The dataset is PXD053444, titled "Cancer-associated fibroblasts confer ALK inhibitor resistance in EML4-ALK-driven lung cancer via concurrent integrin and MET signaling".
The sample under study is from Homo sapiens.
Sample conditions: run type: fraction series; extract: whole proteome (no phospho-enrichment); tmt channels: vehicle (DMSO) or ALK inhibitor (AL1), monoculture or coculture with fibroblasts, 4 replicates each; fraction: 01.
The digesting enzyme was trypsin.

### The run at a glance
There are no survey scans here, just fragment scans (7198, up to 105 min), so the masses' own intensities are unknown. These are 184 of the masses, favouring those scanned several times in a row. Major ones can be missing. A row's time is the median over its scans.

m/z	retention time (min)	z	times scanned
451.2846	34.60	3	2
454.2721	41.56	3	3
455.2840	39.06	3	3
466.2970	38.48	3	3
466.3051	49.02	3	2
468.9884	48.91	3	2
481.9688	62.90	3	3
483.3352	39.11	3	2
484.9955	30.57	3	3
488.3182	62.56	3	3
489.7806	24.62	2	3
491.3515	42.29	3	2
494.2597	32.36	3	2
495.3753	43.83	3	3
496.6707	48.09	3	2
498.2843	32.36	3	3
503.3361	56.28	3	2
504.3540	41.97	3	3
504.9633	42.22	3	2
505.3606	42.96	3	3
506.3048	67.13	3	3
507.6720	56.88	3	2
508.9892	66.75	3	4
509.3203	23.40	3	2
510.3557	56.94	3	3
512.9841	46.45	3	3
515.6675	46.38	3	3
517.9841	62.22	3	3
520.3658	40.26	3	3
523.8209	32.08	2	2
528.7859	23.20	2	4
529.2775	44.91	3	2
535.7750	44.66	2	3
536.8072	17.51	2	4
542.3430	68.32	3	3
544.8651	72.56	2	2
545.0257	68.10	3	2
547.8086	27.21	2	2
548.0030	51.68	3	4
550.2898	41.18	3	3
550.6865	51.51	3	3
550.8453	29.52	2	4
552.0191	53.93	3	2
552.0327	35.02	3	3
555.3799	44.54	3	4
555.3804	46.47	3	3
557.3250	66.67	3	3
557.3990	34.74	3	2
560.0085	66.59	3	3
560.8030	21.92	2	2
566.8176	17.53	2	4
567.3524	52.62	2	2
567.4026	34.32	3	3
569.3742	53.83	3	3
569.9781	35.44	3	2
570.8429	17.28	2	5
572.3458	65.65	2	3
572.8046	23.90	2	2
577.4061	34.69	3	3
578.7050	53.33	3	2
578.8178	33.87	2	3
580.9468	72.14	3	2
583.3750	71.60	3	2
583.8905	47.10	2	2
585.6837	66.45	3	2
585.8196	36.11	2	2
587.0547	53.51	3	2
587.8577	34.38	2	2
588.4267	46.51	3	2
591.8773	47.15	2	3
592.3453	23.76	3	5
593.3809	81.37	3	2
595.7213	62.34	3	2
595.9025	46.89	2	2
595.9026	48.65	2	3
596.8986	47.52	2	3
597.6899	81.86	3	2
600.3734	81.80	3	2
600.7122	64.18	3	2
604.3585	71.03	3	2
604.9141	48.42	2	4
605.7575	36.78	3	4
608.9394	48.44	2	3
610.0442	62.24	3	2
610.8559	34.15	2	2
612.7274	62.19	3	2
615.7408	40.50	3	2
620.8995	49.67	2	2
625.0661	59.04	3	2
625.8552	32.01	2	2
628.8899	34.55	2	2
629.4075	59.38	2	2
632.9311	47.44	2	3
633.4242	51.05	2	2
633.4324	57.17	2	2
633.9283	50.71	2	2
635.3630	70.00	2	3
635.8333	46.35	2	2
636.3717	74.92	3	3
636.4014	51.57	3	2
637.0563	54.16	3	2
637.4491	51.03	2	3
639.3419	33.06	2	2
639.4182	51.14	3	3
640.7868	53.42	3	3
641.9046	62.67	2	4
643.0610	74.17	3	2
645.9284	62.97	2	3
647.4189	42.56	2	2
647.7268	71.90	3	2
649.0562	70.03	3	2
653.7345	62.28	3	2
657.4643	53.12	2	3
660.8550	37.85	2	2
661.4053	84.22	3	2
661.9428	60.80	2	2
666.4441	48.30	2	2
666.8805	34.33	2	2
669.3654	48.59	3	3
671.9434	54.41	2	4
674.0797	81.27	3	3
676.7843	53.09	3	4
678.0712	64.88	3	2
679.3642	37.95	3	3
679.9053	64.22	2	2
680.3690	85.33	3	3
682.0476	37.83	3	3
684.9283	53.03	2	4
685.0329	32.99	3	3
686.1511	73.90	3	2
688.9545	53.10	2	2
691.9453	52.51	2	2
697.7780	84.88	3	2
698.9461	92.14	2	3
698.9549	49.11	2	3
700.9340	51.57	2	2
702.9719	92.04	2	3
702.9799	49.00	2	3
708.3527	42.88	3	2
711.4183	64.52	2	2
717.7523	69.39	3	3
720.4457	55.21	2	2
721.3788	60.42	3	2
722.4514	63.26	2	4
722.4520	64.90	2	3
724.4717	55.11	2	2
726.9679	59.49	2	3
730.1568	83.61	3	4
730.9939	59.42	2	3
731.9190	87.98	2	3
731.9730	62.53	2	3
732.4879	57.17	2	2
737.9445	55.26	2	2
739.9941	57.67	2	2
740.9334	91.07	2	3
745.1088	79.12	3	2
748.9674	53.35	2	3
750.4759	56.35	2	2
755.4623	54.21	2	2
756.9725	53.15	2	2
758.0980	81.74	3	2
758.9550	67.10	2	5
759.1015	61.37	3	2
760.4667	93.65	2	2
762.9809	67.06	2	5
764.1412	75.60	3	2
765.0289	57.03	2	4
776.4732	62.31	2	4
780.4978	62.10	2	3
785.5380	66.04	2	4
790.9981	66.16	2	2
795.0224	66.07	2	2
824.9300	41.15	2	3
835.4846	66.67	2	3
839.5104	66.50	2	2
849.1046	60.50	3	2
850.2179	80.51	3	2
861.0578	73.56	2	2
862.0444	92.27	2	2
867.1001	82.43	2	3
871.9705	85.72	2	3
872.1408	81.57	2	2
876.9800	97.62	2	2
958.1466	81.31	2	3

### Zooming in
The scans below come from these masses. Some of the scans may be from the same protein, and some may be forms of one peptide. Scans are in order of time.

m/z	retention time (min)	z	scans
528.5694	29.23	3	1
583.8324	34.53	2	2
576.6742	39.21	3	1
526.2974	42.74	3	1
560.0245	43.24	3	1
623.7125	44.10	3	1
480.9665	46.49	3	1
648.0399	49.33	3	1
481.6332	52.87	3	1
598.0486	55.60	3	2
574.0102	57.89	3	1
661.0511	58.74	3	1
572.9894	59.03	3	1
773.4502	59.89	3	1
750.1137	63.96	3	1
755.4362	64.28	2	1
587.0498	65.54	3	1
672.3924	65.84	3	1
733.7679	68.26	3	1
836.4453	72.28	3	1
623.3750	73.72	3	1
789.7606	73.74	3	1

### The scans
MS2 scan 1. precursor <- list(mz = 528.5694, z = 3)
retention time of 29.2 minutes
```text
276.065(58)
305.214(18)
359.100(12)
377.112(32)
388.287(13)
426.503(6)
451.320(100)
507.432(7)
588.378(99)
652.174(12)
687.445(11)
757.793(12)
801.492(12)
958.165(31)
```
Match: C[+57.0215]DTC[+57.0215]DMNVHK[+304.2071]
Posterior probability: 99%
From: Protein kinase C alpha type (PRKCA, P17252)
Peak annotations:
276.065  b2
305.214  cleaved tag
359.100  b3-H2O
377.112  b3
451.320  y1
588.378  y2
652.174  b5
687.445  y3
801.492  y4

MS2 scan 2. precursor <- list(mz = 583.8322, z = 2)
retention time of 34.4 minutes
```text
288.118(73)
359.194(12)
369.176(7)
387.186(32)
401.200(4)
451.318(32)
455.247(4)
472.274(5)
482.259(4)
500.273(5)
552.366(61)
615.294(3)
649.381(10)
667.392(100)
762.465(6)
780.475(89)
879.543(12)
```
Match: ETGVLDTK[+304.2071]
Posterior probability: 65%
Could also be: ETGVDLTK[+304.2071] (prob. 5%)
The order of two neighbouring residues is in doubt.
Peak annotations for the first candidate:
288.118  b3
369.176  b4-H2O
387.186  b4
451.318  y1
472.274  a5
482.259  b5-H2O
500.273  b5
552.366  y2
615.294  b6
649.381  y3-H2O
667.392  y3
762.465  y4-H2O
780.475  y4
879.543  y5

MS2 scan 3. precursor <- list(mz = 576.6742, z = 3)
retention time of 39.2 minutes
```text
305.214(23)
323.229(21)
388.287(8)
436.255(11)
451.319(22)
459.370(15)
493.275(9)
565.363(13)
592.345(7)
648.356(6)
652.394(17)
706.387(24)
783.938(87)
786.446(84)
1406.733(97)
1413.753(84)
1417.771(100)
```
Match: [+304.2071]-MGVNLTRSNK[+304.2071]
Posterior probability: 99%
From: Pyrroline-5-carboxylate reductase 2 (PYCR2, Q96C36)
Peak annotations:
305.214  cleaved tag
436.255  b1
451.319  y1
493.275  b2
565.363  y2
592.345  b3
652.394  y3
706.387  b4

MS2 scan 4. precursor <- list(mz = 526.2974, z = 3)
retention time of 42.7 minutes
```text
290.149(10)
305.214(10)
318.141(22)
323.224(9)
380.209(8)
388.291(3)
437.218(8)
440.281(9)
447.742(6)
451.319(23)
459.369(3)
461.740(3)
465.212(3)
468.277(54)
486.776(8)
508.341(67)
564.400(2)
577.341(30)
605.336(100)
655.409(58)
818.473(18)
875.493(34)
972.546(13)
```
Match: [+304.2071]-YHPGYFGK[+304.2071]
Posterior probability: 99%
From: Large ribosomal subunit protein uL15 (RPL27A, P46776)
Peak annotations:
305.214  cleaved tag
380.209  b4++
440.281  a1
451.319  y1
461.740  b5++
465.212  int PGYF
468.277  b1
486.776  y6++
508.341  y2
577.341  a2
605.336  b2
655.409  y3
818.473  y4
875.493  y5
972.546  y6

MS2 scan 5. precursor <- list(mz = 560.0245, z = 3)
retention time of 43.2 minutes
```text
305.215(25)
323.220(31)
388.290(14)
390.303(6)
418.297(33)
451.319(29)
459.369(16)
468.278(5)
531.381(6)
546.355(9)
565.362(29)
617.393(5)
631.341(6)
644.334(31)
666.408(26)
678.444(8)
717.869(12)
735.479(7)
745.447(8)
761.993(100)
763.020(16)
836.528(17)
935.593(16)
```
Match: [+304.2071]-LQAQVRIGGK[+304.2071]
Posterior probability: 99%
From: Transcription factor BTF3 (BTF3, P20290) (or a close relative)
Peak annotations:
305.215  cleaved tag
390.303  a1
418.297  b1
451.319  y1
546.355  b2
565.362  y3
617.393  b3
678.444  y4
745.447  b4

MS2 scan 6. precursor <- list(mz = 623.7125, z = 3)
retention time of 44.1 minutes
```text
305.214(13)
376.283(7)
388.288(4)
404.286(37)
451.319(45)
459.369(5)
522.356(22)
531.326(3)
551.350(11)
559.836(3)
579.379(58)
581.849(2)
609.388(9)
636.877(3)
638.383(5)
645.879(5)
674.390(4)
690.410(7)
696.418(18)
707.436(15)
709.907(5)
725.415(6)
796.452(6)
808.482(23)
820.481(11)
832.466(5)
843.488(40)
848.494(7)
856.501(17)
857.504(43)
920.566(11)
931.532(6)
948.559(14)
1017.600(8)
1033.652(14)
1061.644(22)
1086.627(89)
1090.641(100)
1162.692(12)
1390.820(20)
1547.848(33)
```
Match: [+304.2071]-MRVTGVITQGAK[+304.2071]
Posterior probability: 99%
From: EGF-like repeat and discoidin I-like domain-containing protein 3 (EDIL3, O43854)
Peak annotations:
305.214  cleaved tag
451.319  y1
522.356  y2
531.326  b7++
579.379  y3
581.849  b8++
636.877  b9-H2O++
645.879  b9++
674.390  b10++
690.410  y4-NH3
707.436  y4
709.907  b11++
808.482  y5
832.466  b5-NH3
920.566  a6
931.532  b6-NH3
948.559  b6
1033.652  a7
1061.644  b7
1162.692  b8

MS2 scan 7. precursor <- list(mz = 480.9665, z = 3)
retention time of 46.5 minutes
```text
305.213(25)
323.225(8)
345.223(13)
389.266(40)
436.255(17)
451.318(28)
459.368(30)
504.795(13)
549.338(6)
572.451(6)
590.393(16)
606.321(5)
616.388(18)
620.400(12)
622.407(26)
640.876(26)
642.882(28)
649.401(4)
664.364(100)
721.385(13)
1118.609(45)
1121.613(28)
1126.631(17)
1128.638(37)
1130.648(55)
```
Match: [+304.2071]-MLDGLRK[+304.2071]
Posterior probability: 95%
From: 116 kDa U5 small nuclear ribonucleoprotein component (EFTUD2, Q15029)
Peak annotations:
305.213  cleaved tag
389.266  y4++
436.255  b1
451.318  y1
549.338  b2
590.393  y2-NH3
664.364  b3
721.385  b4

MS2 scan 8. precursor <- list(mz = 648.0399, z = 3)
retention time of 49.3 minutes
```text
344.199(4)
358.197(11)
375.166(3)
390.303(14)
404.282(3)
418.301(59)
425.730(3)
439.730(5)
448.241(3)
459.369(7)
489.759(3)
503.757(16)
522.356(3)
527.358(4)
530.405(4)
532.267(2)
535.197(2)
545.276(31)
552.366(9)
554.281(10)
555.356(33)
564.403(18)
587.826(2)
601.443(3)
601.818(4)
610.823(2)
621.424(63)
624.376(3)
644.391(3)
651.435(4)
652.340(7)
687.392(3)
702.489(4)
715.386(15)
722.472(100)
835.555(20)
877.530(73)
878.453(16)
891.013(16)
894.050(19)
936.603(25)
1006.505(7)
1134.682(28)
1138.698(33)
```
Match: [+304.2071]-LHC[+57.0215]YQTLTGIK[+304.2071]
Posterior probability: 99%
From: Trafficking protein particle complex subunit 4 (TRAPPC4, Q9Y296)
Peak annotations:
358.197  b3++
390.303  a1
418.301  b1
439.730  b4++
503.757  b5++
527.358  a2
545.276  b6-H2O++
554.281  b6++
555.356  b2
564.403  y2
601.818  b7-H2O++
610.823  b7++
621.424  y3
652.340  b8-H2O++
687.392  a3
715.386  b3
722.472  y4
835.555  y5
878.453  b4
936.603  y6
1006.505  b5

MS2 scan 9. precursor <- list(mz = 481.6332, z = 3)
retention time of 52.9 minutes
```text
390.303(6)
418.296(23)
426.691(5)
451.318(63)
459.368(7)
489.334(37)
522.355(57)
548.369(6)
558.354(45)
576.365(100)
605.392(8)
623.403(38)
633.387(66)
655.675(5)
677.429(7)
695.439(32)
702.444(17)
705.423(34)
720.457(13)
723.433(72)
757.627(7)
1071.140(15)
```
Match: [+304.2071]-IASFPTAK[+304.2071]
Posterior probability: 99%
From: G-rich sequence factor 1 (GRSF1, Q12849)
Peak annotations:
390.303  a1
418.296  b1
451.318  y1
489.334  b2
522.355  y2
548.369  a3
558.354  b3-H2O
576.365  b3
605.392  y3-H2O
623.403  y3
695.439  a4
702.444  y4-H2O
705.423  b4-H2O
720.457  y4
723.433  b4

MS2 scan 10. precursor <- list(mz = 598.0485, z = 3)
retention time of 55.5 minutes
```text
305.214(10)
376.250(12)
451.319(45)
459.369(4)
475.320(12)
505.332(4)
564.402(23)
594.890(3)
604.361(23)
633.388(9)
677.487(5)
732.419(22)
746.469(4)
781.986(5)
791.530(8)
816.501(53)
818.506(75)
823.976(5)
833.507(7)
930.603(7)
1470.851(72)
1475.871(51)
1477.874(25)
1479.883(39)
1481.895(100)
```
Match: [+304.2071]-AVEQIRNILK[+304.2071]
Posterior probability: 99%
From: Splicing factor 1 (SF1, Q15637)
Peak annotations:
305.214  cleaved tag
376.250  b1
451.319  y1
475.320  b2
564.402  y2
594.890  y7++
604.361  b3
677.487  y3
732.419  b4
791.530  y4
930.603  y5-NH3

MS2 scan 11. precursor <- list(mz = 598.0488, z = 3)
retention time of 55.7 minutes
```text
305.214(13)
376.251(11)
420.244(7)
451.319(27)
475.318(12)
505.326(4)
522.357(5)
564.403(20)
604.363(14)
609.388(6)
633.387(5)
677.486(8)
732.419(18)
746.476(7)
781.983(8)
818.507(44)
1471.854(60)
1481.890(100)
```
Same precursor as scan 10 and at about the same time. Shared peaks include scan 10's b1, b2, b3, b4, y1, y2 and y3.
Match: [+304.2071]-AVEQIRNILK[+304.2071]
Posterior probability: 99%
From: Splicing factor 1 (SF1, Q15637)
Peak annotations:
305.214  cleaved tag
376.251  b1
451.319  y1
475.318  b2
564.403  y2
604.363  b3
677.486  y3
732.419  b4

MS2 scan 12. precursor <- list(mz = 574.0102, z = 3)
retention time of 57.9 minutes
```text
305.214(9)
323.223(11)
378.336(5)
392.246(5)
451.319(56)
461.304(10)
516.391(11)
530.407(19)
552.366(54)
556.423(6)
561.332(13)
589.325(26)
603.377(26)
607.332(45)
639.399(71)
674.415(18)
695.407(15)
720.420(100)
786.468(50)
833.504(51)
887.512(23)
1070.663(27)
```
Match: [+304.2071]-SQSLLTFSTK[+304.2071]
Posterior probability: 99%
From: WD repeat-containing protein 75 (WDR75, Q8IWA0)
Peak annotations:
305.214  cleaved tag
392.246  b1
451.319  y1
552.366  y2
589.325  b3-H2O
607.332  b3
639.399  y3
720.420  b4
786.468  y4
833.504  b5
887.512  y5

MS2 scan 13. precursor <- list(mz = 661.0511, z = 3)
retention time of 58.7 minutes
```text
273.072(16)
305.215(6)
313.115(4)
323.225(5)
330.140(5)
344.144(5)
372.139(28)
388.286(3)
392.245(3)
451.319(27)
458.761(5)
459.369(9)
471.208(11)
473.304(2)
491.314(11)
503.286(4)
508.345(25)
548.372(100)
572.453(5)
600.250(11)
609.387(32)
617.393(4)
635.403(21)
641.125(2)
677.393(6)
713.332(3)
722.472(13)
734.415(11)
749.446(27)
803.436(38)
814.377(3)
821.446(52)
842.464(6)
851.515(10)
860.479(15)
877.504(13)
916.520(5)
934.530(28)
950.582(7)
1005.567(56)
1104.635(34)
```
Match: [+304.2071]-SVWGSLAVQNSPK[+304.2071]
Posterior probability: 99%
From: Negative elongation factor E (NELFE, P18615)
Peak annotations:
305.215  cleaved tag
330.140  int QNS
392.245  b1
451.319  y1
473.304  b2-H2O
491.314  b2
548.372  y2
617.393  y3-H2O
635.403  y3
677.393  b3
734.415  b4
749.446  y4
803.436  b5-H2O
821.446  b5
860.479  y5-NH3
877.504  y5
916.520  b6-H2O
934.530  b6
1005.567  b7
1104.635  b8

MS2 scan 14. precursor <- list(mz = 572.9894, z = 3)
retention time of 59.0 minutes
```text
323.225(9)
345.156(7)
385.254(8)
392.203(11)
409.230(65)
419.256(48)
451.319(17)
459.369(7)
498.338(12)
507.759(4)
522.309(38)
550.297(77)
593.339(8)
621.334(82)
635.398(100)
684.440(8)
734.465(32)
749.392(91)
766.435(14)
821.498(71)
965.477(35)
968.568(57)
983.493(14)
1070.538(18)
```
Match: [+304.2071]-NMAQFSVLLPRH
Posterior probability: 99%
From: S-methyl-5'-thioadenosine phosphorylase (MTAP, Q13126)
Peak annotations:
392.203  y3-NH3
409.230  y3
419.256  b1
522.309  y4
550.297  b2
593.339  a3
621.334  b3
635.398  y5
734.465  y6
749.392  b4
821.498  y7
965.477  b6-H2O
968.568  y8
983.493  b6

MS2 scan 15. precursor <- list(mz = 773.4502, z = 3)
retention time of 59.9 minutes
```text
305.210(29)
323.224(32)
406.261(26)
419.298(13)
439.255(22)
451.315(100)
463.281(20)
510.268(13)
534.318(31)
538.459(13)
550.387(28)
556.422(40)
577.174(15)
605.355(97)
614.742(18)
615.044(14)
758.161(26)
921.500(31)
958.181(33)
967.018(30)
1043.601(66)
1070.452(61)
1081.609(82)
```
Match: [+304.2071]-TGAAPIIDVVRSGYYK[+304.2071]
Posterior probability: 90%
From: Large ribosomal subunit protein uL15 (RPL27A, P46776)
Peak annotations:
406.261  b1
439.255  int PIID
451.315  y1
463.281  b2
534.318  b3
605.355  b4
921.500  y5
1043.601  b8

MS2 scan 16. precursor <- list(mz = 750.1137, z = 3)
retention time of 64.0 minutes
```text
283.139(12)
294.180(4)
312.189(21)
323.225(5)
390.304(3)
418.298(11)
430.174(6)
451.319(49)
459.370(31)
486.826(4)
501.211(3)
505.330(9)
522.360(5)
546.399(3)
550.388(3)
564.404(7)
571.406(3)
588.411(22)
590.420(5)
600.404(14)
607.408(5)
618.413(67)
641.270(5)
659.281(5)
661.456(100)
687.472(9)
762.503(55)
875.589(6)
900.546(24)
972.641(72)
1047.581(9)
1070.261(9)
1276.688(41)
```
Match: [+304.2071]-ISLPGQM[+15.9949]AGTPITPLK[+304.2071]
Posterior probability: 99%
From: Golgi reassembly-stacking protein 2 (GORASP2, Q9H8Y8)
Peak annotations:
283.139  int PGQ
294.180  int TPI-H2O
312.189  int TPI
390.304  a1
418.298  b1
430.174  int PGQM[+15.9949]
451.319  y1
486.826  y6++
501.211  int PGQM[+15.9949]A
505.330  b2
564.404  y2
590.420  a3
600.404  b3-H2O
618.413  b3
661.456  y3
762.503  y4
875.589  y5
900.546  b6
972.641  y6
1047.581  b7
1276.688  b10

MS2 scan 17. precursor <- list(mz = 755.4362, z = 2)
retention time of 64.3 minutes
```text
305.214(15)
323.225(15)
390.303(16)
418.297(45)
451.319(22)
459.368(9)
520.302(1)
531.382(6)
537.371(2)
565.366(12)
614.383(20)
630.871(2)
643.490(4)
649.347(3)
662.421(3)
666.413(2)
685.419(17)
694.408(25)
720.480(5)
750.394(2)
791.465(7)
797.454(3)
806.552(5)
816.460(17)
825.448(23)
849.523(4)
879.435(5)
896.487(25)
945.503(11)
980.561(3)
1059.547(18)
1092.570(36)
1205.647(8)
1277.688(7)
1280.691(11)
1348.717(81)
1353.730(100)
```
Match: [+304.2071]-LFEMAYK[+304.2071]
Posterior probability: 99%
From: Stress-70 protein, mitochondrial (HSPA9, P38646)
Peak annotations:
305.214  cleaved tag
390.303  a1
418.297  b1
451.319  y1
537.371  a2
565.366  b2
614.383  y2
666.413  a3
685.419  y3
694.408  b3
797.454  a4
816.460  y4
825.448  b4
896.487  b5
945.503  y5
1059.547  b6
1092.570  y6

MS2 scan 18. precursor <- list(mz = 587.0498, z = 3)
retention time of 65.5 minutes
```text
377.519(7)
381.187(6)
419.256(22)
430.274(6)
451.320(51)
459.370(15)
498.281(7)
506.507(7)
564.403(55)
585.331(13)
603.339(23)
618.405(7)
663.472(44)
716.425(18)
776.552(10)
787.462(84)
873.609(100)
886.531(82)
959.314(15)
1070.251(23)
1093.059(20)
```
Match: [+304.2071]-NPSIAVPIVLK[+304.2071]
Posterior probability: 99%
From: Paired amphipathic helix protein Sin3a (SIN3A, Q96ST3)
Peak annotations:
419.256  b1
451.320  y1
564.403  y2
585.331  b3-H2O
603.339  b3
663.472  y3
716.425  b4
776.552  y4
787.462  b5
873.609  y5
886.531  b6

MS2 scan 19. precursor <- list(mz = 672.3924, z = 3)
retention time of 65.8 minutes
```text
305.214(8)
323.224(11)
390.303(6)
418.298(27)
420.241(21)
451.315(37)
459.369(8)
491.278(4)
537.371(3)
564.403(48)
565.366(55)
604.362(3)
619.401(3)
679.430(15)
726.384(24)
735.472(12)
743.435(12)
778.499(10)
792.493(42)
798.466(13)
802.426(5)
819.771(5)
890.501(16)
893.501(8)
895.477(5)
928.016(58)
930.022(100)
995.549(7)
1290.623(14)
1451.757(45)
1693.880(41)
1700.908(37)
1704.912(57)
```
Match: [+304.2071]-DALRFLGC[+57.0215]VDIK[+304.2071]
Posterior probability: 99%
From: 26S proteasome non-ATPase regulatory subunit 13 (PSMD13, Q9UNM6)
Peak annotations:
305.214  cleaved tag
420.241  b1
451.315  y1
491.278  b2
564.403  y2
604.362  b3
679.430  y3
726.384  b10++
743.435  b4-NH3
778.499  y4
798.466  y11++
890.501  b5-NH3
995.549  y6
1451.757  b10

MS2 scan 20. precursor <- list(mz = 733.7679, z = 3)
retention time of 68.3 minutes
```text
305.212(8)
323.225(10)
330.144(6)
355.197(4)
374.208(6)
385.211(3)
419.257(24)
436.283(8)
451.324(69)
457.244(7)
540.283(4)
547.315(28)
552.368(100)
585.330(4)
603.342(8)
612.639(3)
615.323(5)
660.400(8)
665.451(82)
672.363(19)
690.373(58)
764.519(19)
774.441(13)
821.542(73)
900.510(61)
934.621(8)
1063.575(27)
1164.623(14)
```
Match: [+304.2071]-NPSSPLYTTLGVITK[+304.2071]
Posterior probability: 99%
From: Ribosome biogenesis protein NSA2 homolog (NSA2, O95478)
Peak annotations:
305.212  cleaved tag
374.208  int PLY
419.257  b1
451.324  y1
552.368  y2
585.330  b3-H2O
603.342  b3
665.451  y3
672.363  b4-H2O
690.373  b4
764.519  y4
821.542  y5
900.510  b6
934.621  y6
1063.575  b7
1164.623  b8

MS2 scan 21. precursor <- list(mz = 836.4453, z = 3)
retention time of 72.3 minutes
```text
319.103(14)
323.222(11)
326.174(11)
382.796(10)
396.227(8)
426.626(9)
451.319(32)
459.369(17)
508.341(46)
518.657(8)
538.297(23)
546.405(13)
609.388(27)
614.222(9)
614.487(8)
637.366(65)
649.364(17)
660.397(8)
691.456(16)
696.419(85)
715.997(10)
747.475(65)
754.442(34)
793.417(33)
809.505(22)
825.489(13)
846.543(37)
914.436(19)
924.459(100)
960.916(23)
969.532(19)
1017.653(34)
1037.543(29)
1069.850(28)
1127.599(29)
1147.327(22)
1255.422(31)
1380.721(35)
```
Match: [+304.2071]-MVNSGMLETITGC[+57.0215]ISTGK[+304.2071]
Posterior probability: 99%
From: Serine/threonine-protein kinase RIO3 (RIOK3, O14730)
Peak annotations:
451.319  y1
508.341  y2
609.388  y3
649.364  b3
696.419  y4
793.417  b5
809.505  y5
924.459  b6
969.532  y6
1037.543  b7
1127.599  y8
1380.721  b10

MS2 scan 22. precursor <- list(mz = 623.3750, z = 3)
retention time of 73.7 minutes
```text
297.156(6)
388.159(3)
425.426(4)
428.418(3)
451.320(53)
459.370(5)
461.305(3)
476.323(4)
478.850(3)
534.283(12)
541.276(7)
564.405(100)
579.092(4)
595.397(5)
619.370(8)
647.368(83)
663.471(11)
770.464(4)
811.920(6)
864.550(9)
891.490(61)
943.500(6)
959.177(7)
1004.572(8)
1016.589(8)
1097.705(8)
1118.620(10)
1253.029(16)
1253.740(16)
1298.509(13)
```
Match: [+304.2071]-DNLPFLNSVLK[+304.2071]
Posterior probability: 99%
From: Inositol polyphosphate 4-phosphatase type II (INPP4B, O15327)
Peak annotations:
451.320  y1
534.283  b2
564.405  y2
619.370  a3
647.368  b3
663.471  y3
864.550  y5
891.490  b5
1004.572  b6
1118.620  b7

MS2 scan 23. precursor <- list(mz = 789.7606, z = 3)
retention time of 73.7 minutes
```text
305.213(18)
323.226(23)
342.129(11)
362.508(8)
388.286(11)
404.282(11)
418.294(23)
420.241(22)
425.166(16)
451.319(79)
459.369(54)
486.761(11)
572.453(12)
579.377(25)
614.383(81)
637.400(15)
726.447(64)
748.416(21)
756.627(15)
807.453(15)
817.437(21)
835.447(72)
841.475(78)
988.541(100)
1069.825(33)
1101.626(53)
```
Match: [+304.2071]-DLTNSHFFLFDFQK[+304.2071]
Posterior probability: 99%
From: Ribosomal RNA-processing protein 8 (RRP8, O43159)
Peak annotations:
305.213  cleaved tag
420.241  b1
451.319  y1
486.761  b6++
579.377  y2
726.447  y3
748.416  b4
807.453  a5
817.437  b5-H2O
835.447  b5
841.475  y4
988.541  y5
1101.626  y6

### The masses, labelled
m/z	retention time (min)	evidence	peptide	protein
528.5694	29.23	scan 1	C[+57.0215]DTC[+57.0215]DMNVHK[+304.2071]	PRKCA
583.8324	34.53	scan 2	ETGVLDTK[+304.2071] (uncertain)	-
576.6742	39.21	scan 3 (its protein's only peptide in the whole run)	[+304.2071]-MGVNLTRSNK[+304.2071]	PYCR2 (rests on one peptide)
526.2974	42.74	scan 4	[+304.2071]-YHPGYFGK[+304.2071]	RPL27A
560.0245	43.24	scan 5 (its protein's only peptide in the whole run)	[+304.2071]-LQAQVRIGGK[+304.2071]	BTF3 (or a close relative) (rests on one peptide)
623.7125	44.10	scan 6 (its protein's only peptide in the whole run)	[+304.2071]-MRVTGVITQGAK[+304.2071]	EDIL3 (rests on one peptide)
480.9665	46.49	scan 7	[+304.2071]-MLDGLRK[+304.2071]	EFTUD2
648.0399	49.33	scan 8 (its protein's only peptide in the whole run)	[+304.2071]-LHC[+57.0215]YQTLTGIK[+304.2071]	TRAPPC4 (rests on one peptide)
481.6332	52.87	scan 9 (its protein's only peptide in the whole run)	[+304.2071]-IASFPTAK[+304.2071]	GRSF1 (rests on one peptide)
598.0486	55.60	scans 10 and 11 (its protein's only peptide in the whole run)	[+304.2071]-AVEQIRNILK[+304.2071]	SF1 (rests on one peptide)
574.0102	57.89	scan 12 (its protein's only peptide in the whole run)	[+304.2071]-SQSLLTFSTK[+304.2071]	WDR75 (rests on one peptide)
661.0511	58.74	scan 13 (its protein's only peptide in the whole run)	[+304.2071]-SVWGSLAVQNSPK[+304.2071]	NELFE (rests on one peptide)
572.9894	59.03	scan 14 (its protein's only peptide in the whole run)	[+304.2071]-NMAQFSVLLPRH	MTAP (rests on one peptide)
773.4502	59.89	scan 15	[+304.2071]-TGAAPIIDVVRSGYYK[+304.2071]	RPL27A
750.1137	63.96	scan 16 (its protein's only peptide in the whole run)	[+304.2071]-ISLPGQM[+15.9949]AGTPITPLK[+304.2071]	GORASP2 (rests on one peptide)
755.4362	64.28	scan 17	[+304.2071]-LFEMAYK[+304.2071]	HSPA9
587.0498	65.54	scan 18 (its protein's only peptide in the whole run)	[+304.2071]-NPSIAVPIVLK[+304.2071]	SIN3A (rests on one peptide)
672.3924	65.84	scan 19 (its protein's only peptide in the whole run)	[+304.2071]-DALRFLGC[+57.0215]VDIK[+304.2071]	PSMD13 (rests on one peptide)
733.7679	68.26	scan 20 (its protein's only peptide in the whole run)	[+304.2071]-NPSSPLYTTLGVITK[+304.2071]	NSA2 (rests on one peptide)
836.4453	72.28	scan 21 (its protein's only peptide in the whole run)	[+304.2071]-MVNSGMLETITGC[+57.0215]ISTGK[+304.2071]	RIOK3 (rests on one peptide)
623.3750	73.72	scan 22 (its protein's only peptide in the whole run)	[+304.2071]-DNLPFLNSVLK[+304.2071]	INPP4B (rests on one peptide)
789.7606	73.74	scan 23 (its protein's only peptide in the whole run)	[+304.2071]-DLTNSHFFLFDFQK[+304.2071]	RRP8 (rests on one peptide)

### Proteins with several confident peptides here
- Scans 4 and 15: 2 peptides of Large ribosomal subunit protein uL15 (RPL27A, P46776). These scans cover residues 48-55 and 95-110 of its 148 residues.